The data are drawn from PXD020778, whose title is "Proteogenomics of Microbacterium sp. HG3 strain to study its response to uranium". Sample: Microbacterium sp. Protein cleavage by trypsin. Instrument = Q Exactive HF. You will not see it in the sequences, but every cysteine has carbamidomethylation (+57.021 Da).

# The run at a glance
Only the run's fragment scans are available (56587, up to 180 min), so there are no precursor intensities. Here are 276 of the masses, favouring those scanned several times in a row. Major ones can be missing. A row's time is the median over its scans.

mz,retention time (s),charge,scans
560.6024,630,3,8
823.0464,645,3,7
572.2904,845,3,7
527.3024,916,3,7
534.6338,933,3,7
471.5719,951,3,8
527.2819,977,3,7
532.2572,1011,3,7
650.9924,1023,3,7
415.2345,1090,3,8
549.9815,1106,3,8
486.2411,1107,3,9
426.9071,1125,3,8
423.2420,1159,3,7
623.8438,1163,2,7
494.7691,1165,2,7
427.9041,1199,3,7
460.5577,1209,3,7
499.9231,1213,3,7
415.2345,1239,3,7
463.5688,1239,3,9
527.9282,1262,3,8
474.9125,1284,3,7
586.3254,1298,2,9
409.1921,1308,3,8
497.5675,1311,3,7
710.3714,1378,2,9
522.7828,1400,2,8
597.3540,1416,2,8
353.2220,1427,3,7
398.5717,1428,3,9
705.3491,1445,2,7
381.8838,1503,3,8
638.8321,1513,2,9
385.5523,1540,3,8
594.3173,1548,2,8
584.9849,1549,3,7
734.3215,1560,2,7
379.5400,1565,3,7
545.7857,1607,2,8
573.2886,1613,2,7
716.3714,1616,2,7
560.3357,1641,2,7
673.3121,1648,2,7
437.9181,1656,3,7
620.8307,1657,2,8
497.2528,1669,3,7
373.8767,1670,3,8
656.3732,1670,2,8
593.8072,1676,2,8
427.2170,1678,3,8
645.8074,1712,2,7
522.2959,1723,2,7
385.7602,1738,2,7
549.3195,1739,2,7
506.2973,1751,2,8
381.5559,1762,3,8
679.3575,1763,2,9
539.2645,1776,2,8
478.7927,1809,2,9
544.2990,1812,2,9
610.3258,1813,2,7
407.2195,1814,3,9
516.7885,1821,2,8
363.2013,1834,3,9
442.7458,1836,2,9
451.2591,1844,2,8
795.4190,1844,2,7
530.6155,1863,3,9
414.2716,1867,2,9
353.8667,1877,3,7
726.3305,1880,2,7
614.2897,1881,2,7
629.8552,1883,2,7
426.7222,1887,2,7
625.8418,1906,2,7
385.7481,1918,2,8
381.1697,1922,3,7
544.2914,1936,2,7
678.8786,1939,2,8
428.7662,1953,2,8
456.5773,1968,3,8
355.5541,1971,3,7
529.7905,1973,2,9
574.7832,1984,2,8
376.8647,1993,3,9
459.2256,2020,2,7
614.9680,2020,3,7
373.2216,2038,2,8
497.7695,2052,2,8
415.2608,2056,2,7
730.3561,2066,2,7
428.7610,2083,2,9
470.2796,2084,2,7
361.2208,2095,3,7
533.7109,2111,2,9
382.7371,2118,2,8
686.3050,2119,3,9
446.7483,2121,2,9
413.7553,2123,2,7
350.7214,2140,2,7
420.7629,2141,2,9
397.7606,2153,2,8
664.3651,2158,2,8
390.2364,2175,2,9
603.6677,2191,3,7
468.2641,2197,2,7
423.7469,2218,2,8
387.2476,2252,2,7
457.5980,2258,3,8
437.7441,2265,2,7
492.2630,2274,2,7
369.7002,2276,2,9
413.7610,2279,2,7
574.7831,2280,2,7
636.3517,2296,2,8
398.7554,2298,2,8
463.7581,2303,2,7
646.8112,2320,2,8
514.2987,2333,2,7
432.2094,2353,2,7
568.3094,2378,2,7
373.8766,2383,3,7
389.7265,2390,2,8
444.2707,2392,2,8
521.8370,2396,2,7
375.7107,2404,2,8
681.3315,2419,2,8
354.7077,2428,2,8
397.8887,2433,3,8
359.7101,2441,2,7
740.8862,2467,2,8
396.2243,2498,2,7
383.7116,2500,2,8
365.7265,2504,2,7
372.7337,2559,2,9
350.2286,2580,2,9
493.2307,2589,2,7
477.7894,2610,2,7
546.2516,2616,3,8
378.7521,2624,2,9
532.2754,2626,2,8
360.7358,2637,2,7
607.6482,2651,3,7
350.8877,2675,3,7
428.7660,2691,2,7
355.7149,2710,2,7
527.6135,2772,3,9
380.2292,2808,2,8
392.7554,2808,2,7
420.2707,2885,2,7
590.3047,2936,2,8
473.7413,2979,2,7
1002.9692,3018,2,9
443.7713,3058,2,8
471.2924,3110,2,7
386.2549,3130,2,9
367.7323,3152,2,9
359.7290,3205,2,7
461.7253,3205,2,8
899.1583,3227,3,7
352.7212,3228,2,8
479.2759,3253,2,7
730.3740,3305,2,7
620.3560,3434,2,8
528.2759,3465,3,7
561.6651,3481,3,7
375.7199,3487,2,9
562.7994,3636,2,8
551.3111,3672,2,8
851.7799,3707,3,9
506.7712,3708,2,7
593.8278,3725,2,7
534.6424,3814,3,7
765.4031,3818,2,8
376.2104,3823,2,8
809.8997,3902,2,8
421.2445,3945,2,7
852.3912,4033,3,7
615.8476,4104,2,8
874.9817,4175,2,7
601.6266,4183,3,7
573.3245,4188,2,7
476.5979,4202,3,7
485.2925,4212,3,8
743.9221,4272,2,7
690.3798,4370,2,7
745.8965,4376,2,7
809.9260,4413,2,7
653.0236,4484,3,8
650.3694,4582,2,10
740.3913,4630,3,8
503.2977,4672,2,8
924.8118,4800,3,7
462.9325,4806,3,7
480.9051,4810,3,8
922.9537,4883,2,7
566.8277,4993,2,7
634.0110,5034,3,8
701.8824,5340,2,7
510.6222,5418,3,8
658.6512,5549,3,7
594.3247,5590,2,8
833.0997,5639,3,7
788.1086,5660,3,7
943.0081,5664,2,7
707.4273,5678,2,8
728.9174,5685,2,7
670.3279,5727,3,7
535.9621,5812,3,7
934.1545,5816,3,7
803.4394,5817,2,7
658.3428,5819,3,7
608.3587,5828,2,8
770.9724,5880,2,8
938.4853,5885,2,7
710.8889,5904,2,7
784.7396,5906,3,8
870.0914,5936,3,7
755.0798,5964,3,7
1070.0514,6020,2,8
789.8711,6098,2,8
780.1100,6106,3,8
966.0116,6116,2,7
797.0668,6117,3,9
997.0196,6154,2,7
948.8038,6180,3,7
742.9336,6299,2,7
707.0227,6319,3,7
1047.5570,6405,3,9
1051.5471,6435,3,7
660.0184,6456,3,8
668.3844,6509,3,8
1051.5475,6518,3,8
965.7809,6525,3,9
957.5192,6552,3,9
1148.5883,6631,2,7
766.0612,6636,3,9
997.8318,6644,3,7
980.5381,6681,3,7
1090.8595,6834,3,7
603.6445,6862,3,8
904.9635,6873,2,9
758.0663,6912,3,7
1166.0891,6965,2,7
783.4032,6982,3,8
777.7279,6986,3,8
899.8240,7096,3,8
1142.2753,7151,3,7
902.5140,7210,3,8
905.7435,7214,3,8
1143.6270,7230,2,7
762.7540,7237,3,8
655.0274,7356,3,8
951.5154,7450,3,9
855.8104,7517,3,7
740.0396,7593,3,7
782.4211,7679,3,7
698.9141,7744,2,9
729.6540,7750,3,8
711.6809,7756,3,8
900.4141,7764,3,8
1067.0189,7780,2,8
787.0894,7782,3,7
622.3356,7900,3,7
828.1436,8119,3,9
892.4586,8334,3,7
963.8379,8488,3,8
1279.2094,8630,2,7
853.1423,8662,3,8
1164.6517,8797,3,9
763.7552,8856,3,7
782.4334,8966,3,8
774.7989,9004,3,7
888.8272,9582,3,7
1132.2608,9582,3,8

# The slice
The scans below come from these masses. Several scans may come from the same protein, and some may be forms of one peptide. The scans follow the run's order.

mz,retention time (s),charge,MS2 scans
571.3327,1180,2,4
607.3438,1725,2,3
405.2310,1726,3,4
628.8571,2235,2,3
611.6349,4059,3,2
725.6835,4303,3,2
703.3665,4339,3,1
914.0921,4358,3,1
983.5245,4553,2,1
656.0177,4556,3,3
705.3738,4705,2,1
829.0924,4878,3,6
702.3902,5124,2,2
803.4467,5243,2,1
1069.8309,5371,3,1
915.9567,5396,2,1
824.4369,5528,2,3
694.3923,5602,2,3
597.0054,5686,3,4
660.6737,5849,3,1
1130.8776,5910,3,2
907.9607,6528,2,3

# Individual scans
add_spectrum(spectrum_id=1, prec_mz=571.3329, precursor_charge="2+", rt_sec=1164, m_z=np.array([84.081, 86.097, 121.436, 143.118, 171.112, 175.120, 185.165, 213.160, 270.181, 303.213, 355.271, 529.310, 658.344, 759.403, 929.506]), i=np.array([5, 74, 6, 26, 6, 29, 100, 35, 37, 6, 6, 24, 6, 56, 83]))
Matches:
1. LVGITEPEKR - 0.99
From: Oligopeptide ABC transporter ATP-binding protein OppF (oppD, A0A4Y4B348, Microbacterium maritypicum)
Identified fragments: 84.081 is imm K-17 | 86.097 is imm L/I | 143.118 is int GI-28 | 171.112 is int GI | 175.120 is y1 | 185.165 is a2 | 213.160 is b2 | 270.181 is b3 | 303.213 is y2 | 529.310 is y4 | 658.344 is y5 | 759.403 is y6 | 929.506 is y8

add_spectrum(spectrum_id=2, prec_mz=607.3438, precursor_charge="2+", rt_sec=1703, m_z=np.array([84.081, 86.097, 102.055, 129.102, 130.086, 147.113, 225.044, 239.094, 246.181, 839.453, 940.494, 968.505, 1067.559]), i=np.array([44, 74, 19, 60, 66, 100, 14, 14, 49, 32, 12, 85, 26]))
Matches:
1. EERPITLEVK - 0.90
From: Oligopeptide ABC transporter ATP-binding protein OppF (oppD, A0A4Y4B348, Microbacterium maritypicum)
Identified fragments: 84.081 is imm K-17 | 86.097 is imm L/I | 102.055 is a1 | 129.102 is y1-18 | 130.086 is y1-17 | 147.113 is y1 | 246.181 is y2 | 839.453 is b7 | 968.505 is b8 | 1067.559 is b9

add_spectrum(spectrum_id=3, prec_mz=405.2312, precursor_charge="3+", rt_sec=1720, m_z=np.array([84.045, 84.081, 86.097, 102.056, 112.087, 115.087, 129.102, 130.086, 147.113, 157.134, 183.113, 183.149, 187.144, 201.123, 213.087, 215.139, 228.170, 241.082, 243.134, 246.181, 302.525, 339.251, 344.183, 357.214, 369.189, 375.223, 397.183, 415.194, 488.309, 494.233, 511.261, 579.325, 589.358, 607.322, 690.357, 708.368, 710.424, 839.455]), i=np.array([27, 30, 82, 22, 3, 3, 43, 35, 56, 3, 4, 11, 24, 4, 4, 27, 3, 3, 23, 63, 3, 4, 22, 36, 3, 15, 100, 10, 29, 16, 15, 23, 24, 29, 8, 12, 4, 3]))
The same neutral mass as scan 2, at another charge and at about the same time. Recurring here: that scan's b7, y1 and y2.
Matches:
1. EERPITLEVK - 0.99
From: Oligopeptide ABC transporter ATP-binding protein OppF (oppD, A0A4Y4B348, Microbacterium maritypicum)
Identified fragments: 84.045 is imm E-18 | 84.081 is imm K-17 | 86.097 is imm L/I | 102.056 is a1 | 112.087 is imm R-17 | 129.102 is y1-18 | 130.086 is y1-17 | 147.113 is y1 | 187.144 is int IT-28 | 215.139 is int IT | 228.170 is y2-18 | 241.082 is b2-18 | 243.134 is int LE | 246.181 is y2 | 344.183 is int TLE | 357.214 is y3-18 | 375.223 is y3 | 397.183 is b3-18 | 415.194 is b3 | 488.309 is y4 | 494.233 is b4-18 | 589.358 is y5 | 607.322 is b5-18 | 708.368 is b6-18 | 839.455 is b7

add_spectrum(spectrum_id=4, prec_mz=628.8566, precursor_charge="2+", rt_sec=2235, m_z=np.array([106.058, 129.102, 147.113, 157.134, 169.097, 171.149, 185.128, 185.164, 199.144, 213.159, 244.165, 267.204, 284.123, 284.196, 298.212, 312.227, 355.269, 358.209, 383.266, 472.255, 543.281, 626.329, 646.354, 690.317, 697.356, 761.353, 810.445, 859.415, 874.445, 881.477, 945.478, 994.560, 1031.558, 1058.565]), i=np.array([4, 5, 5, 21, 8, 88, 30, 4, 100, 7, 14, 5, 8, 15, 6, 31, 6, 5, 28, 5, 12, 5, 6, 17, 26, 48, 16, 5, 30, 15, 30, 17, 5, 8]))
Matches:
1. VVIAIAM(ox)ANNPK - 0.99
From: Oligopeptide ABC transporter ATP-binding protein OppF (oppD, A0A4Y4B348, Microbacterium maritypicum)
Identified fragments: 129.102 is y1-18 | 147.113 is y1 | 157.134 is int IA-28 | 171.149 is a2 | 185.128 is int IA | 185.164 is int VI-28 | 199.144 is b2 | 213.159 is int VI | 244.165 is y2 | 284.196 is int VIA | 298.212 is int IAI | 312.227 is b3 | 355.269 is a4 | 358.209 is y3 | 383.266 is b4 | 472.255 is y4 | 543.281 is y5 | 626.329 is y6-64 | 690.317 is y6 | 761.353 is y7 | 810.445 is y8-64 | 874.445 is y8 | 881.477 is b9-18 | 945.478 is y9 | 1058.565 is y10

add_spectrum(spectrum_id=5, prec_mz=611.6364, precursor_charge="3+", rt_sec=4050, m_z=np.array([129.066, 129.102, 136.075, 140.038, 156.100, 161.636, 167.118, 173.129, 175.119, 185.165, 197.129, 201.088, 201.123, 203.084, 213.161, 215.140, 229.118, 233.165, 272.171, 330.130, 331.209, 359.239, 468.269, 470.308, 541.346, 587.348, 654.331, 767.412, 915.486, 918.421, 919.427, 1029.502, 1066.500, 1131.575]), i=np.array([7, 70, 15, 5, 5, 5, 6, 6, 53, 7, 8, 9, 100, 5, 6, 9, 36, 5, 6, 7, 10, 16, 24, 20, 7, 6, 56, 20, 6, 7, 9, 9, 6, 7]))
Matches: unidentified

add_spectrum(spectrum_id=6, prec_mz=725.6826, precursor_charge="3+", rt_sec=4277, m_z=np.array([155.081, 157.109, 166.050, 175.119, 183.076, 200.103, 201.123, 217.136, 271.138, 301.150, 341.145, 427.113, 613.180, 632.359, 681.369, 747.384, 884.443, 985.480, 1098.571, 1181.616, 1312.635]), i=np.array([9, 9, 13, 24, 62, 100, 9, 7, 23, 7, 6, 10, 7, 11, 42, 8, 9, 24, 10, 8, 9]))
Matches:
1. AQAETGAAVM(ox)MITHDMGVVAR - 0.50
2. AQAETGAAVMM(ox)ITHDMGVVAR - 0.40
These differ only in where the modification sits.
From: Oligopeptide ABC transporter ATP-binding protein OppF (oppD, A0A4Y4B348, Microbacterium maritypicum)
Identified fragments, assuming the first: 157.109 is y1-18 | 175.119 is y1 | 183.076 is b2-17 | 200.103 is b2 | 271.138 is b3 | 301.150 is int TGAA | 632.359 is y6 | 747.384 is y7 | 884.443 is y8 | 985.480 is y9 | 1098.571 is y10

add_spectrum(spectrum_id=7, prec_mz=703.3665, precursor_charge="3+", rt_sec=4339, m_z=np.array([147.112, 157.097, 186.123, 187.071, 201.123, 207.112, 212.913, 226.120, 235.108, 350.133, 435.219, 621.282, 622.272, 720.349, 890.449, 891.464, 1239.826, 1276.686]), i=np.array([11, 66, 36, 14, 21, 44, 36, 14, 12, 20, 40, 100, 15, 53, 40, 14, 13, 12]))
Matches:
1. GVSFDLEAGKTLGIVGESGSGK - 0.90
From: Oligopeptide ABC transporter ATP-binding protein OppF (oppD, A0A4Y4B348, Microbacterium maritypicum)
Identified fragments: 147.112 is y1 | 157.097 is b2 | 186.123 is y2-18 | 187.071 is int GE | 207.112 is int SF-28 | 226.120 is b3-18 | 235.108 is int SF | 350.133 is int SFD | 435.219 is y5 | 621.282 is y7 | 720.349 is y8 | 890.449 is y10

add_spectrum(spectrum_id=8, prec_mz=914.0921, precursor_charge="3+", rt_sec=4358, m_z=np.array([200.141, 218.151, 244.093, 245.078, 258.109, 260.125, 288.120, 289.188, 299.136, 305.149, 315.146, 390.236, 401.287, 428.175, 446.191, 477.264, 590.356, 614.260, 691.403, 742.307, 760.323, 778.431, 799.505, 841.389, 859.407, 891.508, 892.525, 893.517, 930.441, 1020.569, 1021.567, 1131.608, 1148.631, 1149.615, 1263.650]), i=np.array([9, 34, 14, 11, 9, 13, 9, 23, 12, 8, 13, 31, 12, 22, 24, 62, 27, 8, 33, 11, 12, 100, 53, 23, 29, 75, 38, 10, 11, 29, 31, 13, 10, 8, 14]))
Matches: unidentified
Some peaks fit a peptide that may have been co-isolated: SATGEWQVADENSTDQEISTLSTAAK (3+, m/z 913.76): 218.151 is y2 | 260.125 is b3 | 289.188 is y3 | 390.236 is y4 | 446.191 is b5 | 477.264 is y5 | 691.403 is y7 | 760.323 is b7 | 778.431 is y8 | 1263.650 is y12

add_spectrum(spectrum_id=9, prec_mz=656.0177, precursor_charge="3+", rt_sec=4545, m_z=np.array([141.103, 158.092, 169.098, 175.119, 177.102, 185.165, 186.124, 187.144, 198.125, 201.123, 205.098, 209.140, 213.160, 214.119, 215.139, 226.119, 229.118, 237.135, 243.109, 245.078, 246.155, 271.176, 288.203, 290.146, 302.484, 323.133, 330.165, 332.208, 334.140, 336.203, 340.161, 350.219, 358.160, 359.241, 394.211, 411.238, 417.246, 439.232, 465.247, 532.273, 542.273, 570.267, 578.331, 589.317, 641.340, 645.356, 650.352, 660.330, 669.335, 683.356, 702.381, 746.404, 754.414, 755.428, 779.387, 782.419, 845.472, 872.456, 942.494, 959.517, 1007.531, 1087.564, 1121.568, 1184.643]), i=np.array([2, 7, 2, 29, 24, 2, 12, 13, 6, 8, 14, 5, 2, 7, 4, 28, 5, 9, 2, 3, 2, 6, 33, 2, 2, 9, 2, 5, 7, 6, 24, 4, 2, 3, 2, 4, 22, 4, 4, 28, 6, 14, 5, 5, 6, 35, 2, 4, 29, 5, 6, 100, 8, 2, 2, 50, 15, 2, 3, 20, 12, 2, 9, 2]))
Matches:
1. GFEVHVLPQNVTIDEIR - 0.99
Identified fragments: 158.092 is y1-17 | 175.119 is y1 | 177.102 is a2 | 185.165 is int VL-28 | 186.124 is int NV-28 | 187.144 is int TI-28 | 198.125 is int PQ-28 | 201.123 is int VT | 205.098 is b2 | 209.140 is int VH-28 | 213.160 is int VL | 214.119 is int NV | 215.139 is int TI | 226.119 is int PQ | 229.118 is int EV | 237.135 is int VH | 243.109 is int QN | 245.078 is int DE | 271.176 is y2-17 | 288.203 is y2 | 330.165 is int TID | 334.140 is b3 | 336.203 is int VHV | 340.161 is int PQN | 350.219 is int HVL | 358.160 is int IDE | 417.246 is y3 | 439.232 is int PQNV | 465.247 is int EVHV | 532.273 is y4 | 542.273 is a5 | 570.267 is b5 | 641.340 is a6 | 645.356 is y5 | 669.335 is b6 | 746.404 is y6 | 782.419 is b7 | 845.472 is y7 | 942.494 is y8-17 | 959.517 is y8 | 1007.531 is b9 | 1121.568 is b10

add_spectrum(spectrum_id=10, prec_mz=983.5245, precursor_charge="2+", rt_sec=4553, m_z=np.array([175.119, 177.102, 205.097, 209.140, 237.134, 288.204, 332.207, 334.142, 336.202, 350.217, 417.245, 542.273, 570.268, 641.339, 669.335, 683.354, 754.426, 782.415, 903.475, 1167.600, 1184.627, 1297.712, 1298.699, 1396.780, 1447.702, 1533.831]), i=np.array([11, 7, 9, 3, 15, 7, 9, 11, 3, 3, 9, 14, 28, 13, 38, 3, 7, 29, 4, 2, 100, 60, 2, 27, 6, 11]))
Same neutral mass as scan 9, at another charge and at about the same time. The peaks in common include that scan's b2, b3, b5, b6, b7, y1, y2 and y3.
Matches:
1. GFEVHVLPQNVTIDEIR - 0.99
Identified fragments: 175.119 is y1 | 177.102 is a2 | 205.097 is b2 | 209.140 is int VH-28 | 237.134 is int VH | 288.204 is y2 | 334.142 is b3 | 336.202 is int VHV | 350.217 is int HVL | 417.245 is y3 | 542.273 is a5 | 570.268 is b5 | 641.339 is a6 | 669.335 is b6 | 754.426 is a7 | 782.415 is b7 | 1167.600 is y10-17 | 1184.627 is y10 | 1297.712 is y11 | 1396.780 is y12 | 1533.831 is y13

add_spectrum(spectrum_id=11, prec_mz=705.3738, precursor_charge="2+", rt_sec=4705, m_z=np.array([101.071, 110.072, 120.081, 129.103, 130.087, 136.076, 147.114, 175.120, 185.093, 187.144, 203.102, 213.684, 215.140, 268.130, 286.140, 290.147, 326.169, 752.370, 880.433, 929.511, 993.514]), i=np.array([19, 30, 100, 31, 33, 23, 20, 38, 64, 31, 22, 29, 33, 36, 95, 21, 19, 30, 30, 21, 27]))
Matches:
1. TTTLLQIM(ox)DMVK - 0.65
2. TTTLLQIMDM(ox)VK - 0.20
These differ only in where the modification sits.
From: Oligopeptide ABC transporter ATP-binding protein OppF (oppD, A0A4Y4B348, Microbacterium maritypicum)
Identified fragments, assuming the first: 101.071 is imm Q | 129.103 is y1-18 | 130.087 is y1-17 | 147.114 is y1 | 185.093 is b2-18 | 187.144 is int TL-28 | 203.102 is b2 | 215.140 is int TL | 286.140 is b3-18 | 752.370 is y6 | 880.433 is y7 | 929.511 is y8-64 | 993.514 is y8

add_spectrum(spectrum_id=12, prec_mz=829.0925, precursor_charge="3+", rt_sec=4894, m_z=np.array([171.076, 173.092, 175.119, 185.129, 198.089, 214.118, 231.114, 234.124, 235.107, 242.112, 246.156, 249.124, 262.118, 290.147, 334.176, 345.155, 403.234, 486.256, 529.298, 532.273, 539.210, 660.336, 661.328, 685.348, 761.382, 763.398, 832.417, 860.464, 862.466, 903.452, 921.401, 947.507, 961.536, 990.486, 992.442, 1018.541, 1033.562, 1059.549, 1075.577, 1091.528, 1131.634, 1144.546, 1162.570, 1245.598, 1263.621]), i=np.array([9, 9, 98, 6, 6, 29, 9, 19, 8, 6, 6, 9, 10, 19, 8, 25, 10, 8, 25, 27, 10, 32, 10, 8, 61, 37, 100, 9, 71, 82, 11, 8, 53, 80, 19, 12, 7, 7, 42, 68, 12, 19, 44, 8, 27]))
Matches:
1. KTEGIYAVVNFTATSAATQELDR - 0.99
Identified fragments: 173.092 is int TA | 175.119 is y1 | 214.118 is int VN | 231.114 is int FT-18 | 234.124 is int NF-28 | 235.107 is int YA | 249.124 is int FT | 262.118 is int NF | 290.147 is y2 | 334.176 is int GIY | 403.234 is y3 | 529.298 is b5 | 532.273 is y4 | 660.336 is y5 | 761.382 is y6 | 763.398 is b7 | 832.417 is y7 | 862.466 is b8 | 903.452 is y8 | 961.536 is b9 | 990.486 is y9 | 1075.577 is b10 | 1091.528 is y10 | 1162.570 is y11 | 1245.598 is y12-18 | 1263.621 is y12

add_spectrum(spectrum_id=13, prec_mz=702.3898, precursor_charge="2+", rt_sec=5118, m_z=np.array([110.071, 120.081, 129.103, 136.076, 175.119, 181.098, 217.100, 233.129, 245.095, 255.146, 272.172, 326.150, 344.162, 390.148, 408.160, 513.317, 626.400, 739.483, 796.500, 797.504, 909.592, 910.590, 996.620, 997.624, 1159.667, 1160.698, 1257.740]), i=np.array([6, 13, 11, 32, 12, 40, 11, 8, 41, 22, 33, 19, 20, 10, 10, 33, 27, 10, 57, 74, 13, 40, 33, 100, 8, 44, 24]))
Matches:
1. M(ox)PYSIGLLGAIPR - 0.99
From: Oligopeptide ABC transporter ATP-binding protein OppF (oppD, A0A4Y4B348, Microbacterium maritypicum)
Identified fragments: 136.076 is imm Y | 175.119 is y1 | 181.098 is b2-64 | 217.100 is a2 | 245.095 is b2 | 255.146 is y2-17 | 272.172 is y2 | 344.162 is b3-64 | 390.148 is b3-18 | 408.160 is b3 | 513.317 is y5 | 626.400 is y6 | 739.483 is y7 | 796.500 is y8 | 909.592 is y9 | 996.620 is y10 | 1159.667 is y11

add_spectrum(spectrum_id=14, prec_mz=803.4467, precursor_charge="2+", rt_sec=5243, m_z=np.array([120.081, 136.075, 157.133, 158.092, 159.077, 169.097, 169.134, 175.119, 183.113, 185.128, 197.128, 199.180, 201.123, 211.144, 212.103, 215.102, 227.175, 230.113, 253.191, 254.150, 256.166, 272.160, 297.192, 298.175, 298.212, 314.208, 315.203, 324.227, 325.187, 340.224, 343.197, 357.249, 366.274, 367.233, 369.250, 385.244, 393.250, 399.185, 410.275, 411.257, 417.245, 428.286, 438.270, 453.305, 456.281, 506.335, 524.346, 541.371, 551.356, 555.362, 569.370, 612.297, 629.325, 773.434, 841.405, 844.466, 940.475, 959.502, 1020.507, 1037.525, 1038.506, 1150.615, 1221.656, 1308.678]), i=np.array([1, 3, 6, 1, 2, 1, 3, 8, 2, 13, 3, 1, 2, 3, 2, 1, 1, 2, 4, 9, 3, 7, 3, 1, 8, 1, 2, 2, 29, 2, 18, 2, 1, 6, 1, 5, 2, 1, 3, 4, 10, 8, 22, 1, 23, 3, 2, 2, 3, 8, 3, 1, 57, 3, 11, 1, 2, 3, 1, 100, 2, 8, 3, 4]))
Matches:
1. ALLSAIPVPDPDIER - 0.99
From: Oligopeptide ABC transporter ATP-binding protein OppF (oppD, A0A4Y4B348, Microbacterium maritypicum)
Identified fragments: 157.133 is a2 | 158.092 is y1-17 | 159.077 is int SA | 169.134 is int PV-28 | 175.119 is y1 | 183.113 is int LS-18 | 185.128 is b2 | 197.128 is int PV | 199.180 is int LL-28 | 201.123 is int LS | 211.144 is int IP | 227.175 is int LL | 254.150 is int LSA-18 | 272.160 is int LSA | 298.212 is b3 | 314.208 is int LLS | 357.249 is a4 | 367.233 is b4-18 | 385.244 is b4 | 417.245 is y3 | 428.286 is a5 | 438.270 is b5-18 | 456.281 is b5 | 541.371 is a6 | 551.356 is b6-18 | 569.370 is b6 | 612.297 is y5-17 | 629.325 is y5 | 841.405 is y7 | 940.475 is y8 | 1020.507 is y9-17 | 1037.525 is y9 | 1150.615 is y10 | 1221.656 is y11 | 1308.678 is y12

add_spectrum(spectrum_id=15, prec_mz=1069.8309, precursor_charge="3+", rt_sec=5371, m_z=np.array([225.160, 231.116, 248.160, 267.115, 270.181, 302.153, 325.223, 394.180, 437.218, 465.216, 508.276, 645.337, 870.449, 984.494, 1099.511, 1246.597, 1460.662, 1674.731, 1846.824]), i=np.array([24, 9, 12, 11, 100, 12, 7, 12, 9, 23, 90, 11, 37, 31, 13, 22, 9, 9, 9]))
Matches:
1. VAVMYLGDFVEHGDVDDVFDNPQHPYTK - 0.90
From: Oligopeptide ABC transporter ATP-binding protein OppF (oppD, A0A4Y4B348, Microbacterium maritypicum)
Identified fragments: 231.116 is int VM | 248.160 is y2 | 270.181 is b3 | 302.153 is int AVM | 394.180 is int VMY | 465.216 is int AVMY | 508.276 is y4 | 645.337 is y5 | 870.449 is y7 | 984.494 is y8 | 1099.511 is y9 | 1246.597 is y10 | 1460.662 is y12 | 1846.824 is y16

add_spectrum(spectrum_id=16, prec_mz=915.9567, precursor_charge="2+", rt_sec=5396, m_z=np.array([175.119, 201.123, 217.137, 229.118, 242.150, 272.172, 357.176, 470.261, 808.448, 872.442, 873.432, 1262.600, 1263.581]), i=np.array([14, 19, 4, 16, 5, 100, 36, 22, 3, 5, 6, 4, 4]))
Matches:
1. DIQIVFQDPM(ox)GALDPR - 0.90
From: Oligopeptide ABC transporter ATP-binding protein OppF (oppD, A0A4Y4B348, Microbacterium maritypicum)
Identified fragments: 175.119 is y1 | 201.123 is a2 | 229.118 is b2 | 242.150 is int IQ | 272.172 is y2 | 357.176 is b3 | 470.261 is b4

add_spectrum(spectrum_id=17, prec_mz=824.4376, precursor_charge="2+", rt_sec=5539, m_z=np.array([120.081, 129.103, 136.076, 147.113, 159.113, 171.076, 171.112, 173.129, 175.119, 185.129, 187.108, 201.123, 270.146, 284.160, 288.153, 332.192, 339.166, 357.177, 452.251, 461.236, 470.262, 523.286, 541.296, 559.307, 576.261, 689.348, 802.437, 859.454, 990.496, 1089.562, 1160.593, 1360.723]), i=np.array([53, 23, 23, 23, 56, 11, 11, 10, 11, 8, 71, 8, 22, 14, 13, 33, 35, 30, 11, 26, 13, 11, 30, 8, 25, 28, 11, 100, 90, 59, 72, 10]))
Matches:
1. SVTSLAVMGLLDENAK - 0.99
From: Oligopeptide ABC transporter ATP-binding protein OppF (oppD, A0A4Y4B348, Microbacterium maritypicum)
Identified fragments: 129.103 is y1-18 | 147.113 is y1 | 159.113 is a2 | 171.112 is int AV | 185.129 is int LA | 187.108 is b2 | 201.123 is y2-17 | 270.146 is b3-18 | 288.153 is b3 | 332.192 is y3 | 357.177 is b4-18 | 461.236 is y4 | 470.262 is b5-18 | 541.296 is b6-18 | 559.307 is b6 | 576.261 is y5 | 689.348 is y6 | 802.437 is y7 | 859.454 is y8 | 990.496 is y9 | 1089.562 is y10 | 1160.593 is y11 | 1360.723 is y13

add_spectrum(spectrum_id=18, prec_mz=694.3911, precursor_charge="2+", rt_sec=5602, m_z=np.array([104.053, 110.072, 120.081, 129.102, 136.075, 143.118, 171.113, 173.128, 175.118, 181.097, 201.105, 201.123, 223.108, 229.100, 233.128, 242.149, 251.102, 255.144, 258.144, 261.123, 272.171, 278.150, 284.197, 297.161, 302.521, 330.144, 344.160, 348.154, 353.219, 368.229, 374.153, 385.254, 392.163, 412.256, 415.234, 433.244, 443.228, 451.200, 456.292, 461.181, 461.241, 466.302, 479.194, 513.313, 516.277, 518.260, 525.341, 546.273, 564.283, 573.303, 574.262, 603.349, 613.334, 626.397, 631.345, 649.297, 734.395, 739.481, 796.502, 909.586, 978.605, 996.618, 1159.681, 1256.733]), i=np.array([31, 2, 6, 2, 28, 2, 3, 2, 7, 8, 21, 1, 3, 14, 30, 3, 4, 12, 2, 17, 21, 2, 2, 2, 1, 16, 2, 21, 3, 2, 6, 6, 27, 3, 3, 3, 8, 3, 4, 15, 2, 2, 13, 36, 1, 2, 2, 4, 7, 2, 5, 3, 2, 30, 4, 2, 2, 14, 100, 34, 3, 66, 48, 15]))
Relative to scan 13, this peptide measures about 16.00 Da lighter. Shared peaks include that scan's y2, y5, y6, y7, y8, y9, y10 and y11. Shifted by that mass: that scan's b2 to 229.100, b3 to 392.163.
Matches:
1. MPYSIGLLGAIPR - 0.99
From: Oligopeptide ABC transporter ATP-binding protein OppF (oppD, A0A4Y4B348, Microbacterium maritypicum)
Identified fragments: 104.053 is imm M | 136.075 is imm Y | 143.118 is int IG-28 | 171.113 is int IG | 173.128 is int SI-28 | 175.118 is y1 | 201.105 is a2 | 201.123 is int SI | 223.108 is int YS-28 | 229.100 is b2 | 233.128 is int PY-28 | 242.149 is int LGA | 251.102 is int YS | 255.144 is y2-17 | 258.144 is int SIG | 261.123 is int PY | 272.171 is y2 | 284.197 is int IGL | 330.144 is int PYS-18 | 348.154 is int PYS | 368.229 is y3-17 | 374.153 is b3-18 | 385.254 is y3 | 392.163 is b3 | 451.200 is a4 | 456.292 is y4 | 461.181 is b4-18 | 461.241 is int PYSI | 479.194 is b4 | 513.313 is y5 | 518.260 is int PYSIG | 626.397 is y6 | 631.345 is int PYSIGL | 649.297 is b6 | 739.481 is y7 | 796.502 is y8 | 909.586 is y9 | 978.605 is y10-18 | 996.618 is y10 | 1159.681 is y11 | 1256.733 is y12

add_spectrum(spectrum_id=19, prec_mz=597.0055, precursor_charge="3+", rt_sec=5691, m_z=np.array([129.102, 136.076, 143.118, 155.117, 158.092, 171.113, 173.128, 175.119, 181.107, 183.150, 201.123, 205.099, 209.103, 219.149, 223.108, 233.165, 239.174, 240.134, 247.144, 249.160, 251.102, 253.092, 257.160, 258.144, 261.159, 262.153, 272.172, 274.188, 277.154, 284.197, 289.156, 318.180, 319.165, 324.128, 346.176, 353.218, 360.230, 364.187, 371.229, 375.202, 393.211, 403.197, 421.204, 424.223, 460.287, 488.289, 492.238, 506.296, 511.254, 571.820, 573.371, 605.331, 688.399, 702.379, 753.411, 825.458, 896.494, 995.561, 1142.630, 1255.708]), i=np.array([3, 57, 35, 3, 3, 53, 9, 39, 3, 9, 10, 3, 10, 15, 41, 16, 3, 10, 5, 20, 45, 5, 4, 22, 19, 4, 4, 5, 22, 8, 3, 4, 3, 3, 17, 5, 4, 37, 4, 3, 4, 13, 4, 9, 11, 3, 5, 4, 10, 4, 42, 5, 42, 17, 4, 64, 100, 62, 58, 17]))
Matches:
1. LGLSYLFVAHDLSVVR - 0.50
2. LGISYLFVAHDLSVVR - 0.50
The I/L forms fit the peaks equally well.
From: a variant or close relative of Oligopeptide ABC transporter ATP-binding protein OppF (oppD, A0A4Y4B348, Microbacterium maritypicum)
Identified fragments, assuming the first: 136.076 is imm Y | 143.118 is a2 | 158.092 is y1-17 | 171.113 is b2 | 173.128 is int LS-28 | 175.119 is y1 | 181.107 is int AH-28 | 201.123 is int LS | 209.103 is int AH | 219.149 is int FV-28 | 223.108 is int SY-28 | 233.165 is int LF-28 | 240.134 is int GLS-18 | 247.144 is int FV | 249.160 is int YL-28 | 251.102 is int SY | 253.092 is int HD | 257.160 is y2-17 | 258.144 is int GLS | 261.159 is int LF | 274.188 is y2 | 277.154 is int YL | 284.197 is b3 | 318.180 is int FVA | 324.128 is int AHD | 346.176 is int LSY-18 | 353.218 is b4-18 | 360.230 is int LFV | 364.187 is int LSY | 371.229 is b4 | 421.204 is int GLSY | 424.223 is int YLF | 460.287 is y4 | 511.254 is int SYLF | 571.820 is y10^2 | 573.371 is y5 | 688.399 is y6 | 753.411 is y13^2 | 825.458 is y7 | 896.494 is y8 | 995.561 is y9 | 1142.630 is y10 | 1255.708 is y11

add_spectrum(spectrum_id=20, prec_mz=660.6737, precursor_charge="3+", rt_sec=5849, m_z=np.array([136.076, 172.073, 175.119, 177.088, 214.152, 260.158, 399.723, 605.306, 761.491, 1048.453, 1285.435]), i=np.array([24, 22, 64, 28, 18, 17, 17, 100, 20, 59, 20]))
Matches:
1. GNPPLLINLPDACPFADR - 0.60
2. other - 0.40
From: a variant or close relative of Oligopeptide ABC transporter ATP-binding protein OppF (oppD, A0A4Y4B348, Microbacterium maritypicum), if the peptide is right
Identified fragments: 172.073 is b2 | 175.119 is y1 | 605.306 is y5 | 1048.453 is y9

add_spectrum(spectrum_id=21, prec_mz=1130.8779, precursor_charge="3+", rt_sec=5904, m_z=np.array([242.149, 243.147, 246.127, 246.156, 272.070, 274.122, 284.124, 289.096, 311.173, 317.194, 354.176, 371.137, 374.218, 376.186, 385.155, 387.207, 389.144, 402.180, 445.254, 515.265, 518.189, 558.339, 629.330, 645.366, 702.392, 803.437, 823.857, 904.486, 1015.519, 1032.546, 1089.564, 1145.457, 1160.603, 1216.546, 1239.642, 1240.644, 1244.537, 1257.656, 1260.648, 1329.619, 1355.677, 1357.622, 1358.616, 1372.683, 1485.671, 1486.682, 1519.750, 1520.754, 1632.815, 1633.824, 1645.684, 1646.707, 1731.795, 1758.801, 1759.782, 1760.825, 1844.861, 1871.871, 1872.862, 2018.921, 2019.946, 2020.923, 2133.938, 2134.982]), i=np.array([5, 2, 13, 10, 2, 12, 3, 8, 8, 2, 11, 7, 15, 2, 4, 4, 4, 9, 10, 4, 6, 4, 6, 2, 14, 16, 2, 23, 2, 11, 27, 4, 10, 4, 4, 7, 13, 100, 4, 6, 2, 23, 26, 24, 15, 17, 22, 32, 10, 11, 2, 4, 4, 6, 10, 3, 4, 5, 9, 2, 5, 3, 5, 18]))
Matches:
1. DSWEQNNDRVIQCIIFDPAGQTTGSLAGAAR - 0.99
Identified fragments: 242.149 is int IQ | 246.127 is int CI-28 | 246.156 is y2 | 274.122 is int CI | 284.124 is int DPA | 289.096 is int QC | 317.194 is y3 | 354.176 is int PAGQ | 371.137 is b3-18 | 374.218 is y4 | 376.186 is int IFD | 387.207 is int CII | 389.144 is b3 | 402.180 is int IQC | 445.254 is y5 | 515.265 is int IQCI | 518.189 is b4 | 558.339 is y6 | 629.330 is y14^2 | 645.366 is y7 | 702.392 is y8 | 803.437 is y9 | 904.486 is y10 | 1015.519 is y11-17 | 1032.546 is y11 | 1089.564 is y12 | 1145.457 is b9 | 1160.603 is y13 | 1239.642 is y14-18 | 1240.644 is y14-17 | 1244.537 is b10 | 1257.656 is y14 | 1329.619 is a11 | 1355.677 is y15-17 | 1357.622 is b11 | 1358.616 is b11 13C | 1372.683 is y15 | 1485.671 is b12 | 1486.682 is b12 13C | 1519.750 is y16 | 1520.754 is y16 13C | 1632.815 is y17 | 1633.824 is y17 13C | 1645.684 is b13 | 1758.801 is b14 | 1871.871 is b15 | 1872.862 is b15 13C | 2018.921 is b16 | 2133.938 is b17

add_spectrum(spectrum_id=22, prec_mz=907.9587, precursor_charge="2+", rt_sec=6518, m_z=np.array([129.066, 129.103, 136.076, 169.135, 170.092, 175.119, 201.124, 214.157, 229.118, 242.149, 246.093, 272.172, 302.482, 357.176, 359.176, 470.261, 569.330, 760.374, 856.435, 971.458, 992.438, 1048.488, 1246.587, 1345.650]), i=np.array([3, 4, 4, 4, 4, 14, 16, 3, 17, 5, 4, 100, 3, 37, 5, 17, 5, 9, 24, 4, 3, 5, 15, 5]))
Relative to scan 16, the neutral mass is about 16.00 Da lighter. Recurring here: scan 16's b2, b3, b4, y1 and y2.
Matches:
1. DIQIVFQDPMGALDPR - 0.99
From: Oligopeptide ABC transporter ATP-binding protein OppF (oppD, A0A4Y4B348, Microbacterium maritypicum)
Identified fragments: 129.066 is int GA | 175.119 is y1 | 201.124 is a2 | 229.118 is b2 | 242.149 is int IQ | 272.172 is y2 | 357.176 is b3 | 470.261 is b4 | 569.330 is b5 | 856.435 is y8 | 971.458 is y9 | 1246.587 is y11 | 1345.650 is y12

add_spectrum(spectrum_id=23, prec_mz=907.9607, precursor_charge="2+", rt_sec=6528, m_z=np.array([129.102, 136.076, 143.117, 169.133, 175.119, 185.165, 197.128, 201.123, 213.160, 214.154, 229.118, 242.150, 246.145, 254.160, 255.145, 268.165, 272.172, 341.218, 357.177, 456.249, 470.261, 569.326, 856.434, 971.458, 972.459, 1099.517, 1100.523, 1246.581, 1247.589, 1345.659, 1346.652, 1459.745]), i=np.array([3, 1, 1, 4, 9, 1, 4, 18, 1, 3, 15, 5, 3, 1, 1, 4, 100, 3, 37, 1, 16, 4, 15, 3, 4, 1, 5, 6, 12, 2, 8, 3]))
Same precursor as scan 22 and at about the same time. Shared peaks include that scan's b4, b5, y1, y2, y8, y9, y11 and y12.
Matches:
1. DIQIVFQDPMGALDPR - 0.99
From: Oligopeptide ABC transporter ATP-binding protein OppF (oppD, A0A4Y4B348, Microbacterium maritypicum)
Identified fragments: 175.119 is y1 | 185.165 is int IV-28 | 201.123 is a2 | 213.160 is int IV | 214.154 is int IQ-28 | 229.118 is b2 | 242.150 is int IQ | 254.160 is y2-18 | 255.145 is y2-17 | 272.172 is y2 | 341.218 is int QIV | 357.177 is b3 | 470.261 is b4 | 569.326 is b5 | 856.434 is y8 | 971.458 is y9 | 1099.517 is y10 | 1246.581 is y11 | 1345.659 is y12

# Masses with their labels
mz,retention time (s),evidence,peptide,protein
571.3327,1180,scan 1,LVGITEPEKR,oppD
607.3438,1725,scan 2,EERPITLEVK,oppD
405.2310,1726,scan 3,EERPITLEVK,oppD
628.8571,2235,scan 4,VVIAIAM(ox)ANNPK,oppD
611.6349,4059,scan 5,unassigned,-
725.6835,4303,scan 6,AQAETGAAVM(ox)MITHDMGVVAR (site uncertain),oppD
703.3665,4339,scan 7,GVSFDLEAGKTLGIVGESGSGK,oppD
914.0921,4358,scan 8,unassigned,-
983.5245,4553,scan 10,GFEVHVLPQNVTIDEIR,-
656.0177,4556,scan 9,GFEVHVLPQNVTIDEIR,-
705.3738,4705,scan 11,TTTLLQIM(ox)DMVK (site uncertain),oppD
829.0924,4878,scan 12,KTEGIYAVVNFTATSAATQELDR,-
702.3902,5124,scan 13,M(ox)PYSIGLLGAIPR,oppD
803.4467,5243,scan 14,ALLSAIPVPDPDIER,oppD
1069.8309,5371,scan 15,VAVMYLGDFVEHGDVDDVFDNPQHPYTK,oppD
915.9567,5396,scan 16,DIQIVFQDPM(ox)GALDPR,oppD
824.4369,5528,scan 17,SVTSLAVMGLLDENAK,oppD
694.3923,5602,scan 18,MPYSIGLLGAIPR,oppD
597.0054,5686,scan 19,LGLSYLFVAHDLSVVR (I or L uncertain),a variant or close relative of oppD
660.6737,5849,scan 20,GNPPLLINLPDACPFADR (uncertain),"a variant or close relative of oppD, if the peptide is right"
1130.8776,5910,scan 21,DSWEQNNDRVIQCIIFDPAGQTTGSLAGAAR,-
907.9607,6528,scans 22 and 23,DIQIVFQDPMGALDPR,oppD

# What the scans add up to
- Scans 1, 2, 3, 4, 6, 7, 11, 13, 14, 15, 16, 17, 18, 19, 22 and 23: 12 peptides of Oligopeptide ABC transporter ATP-binding protein OppF (oppD, A0A4Y4B348, Microbacterium maritypicum) or of its close relatives. Scan 20 may belong here too.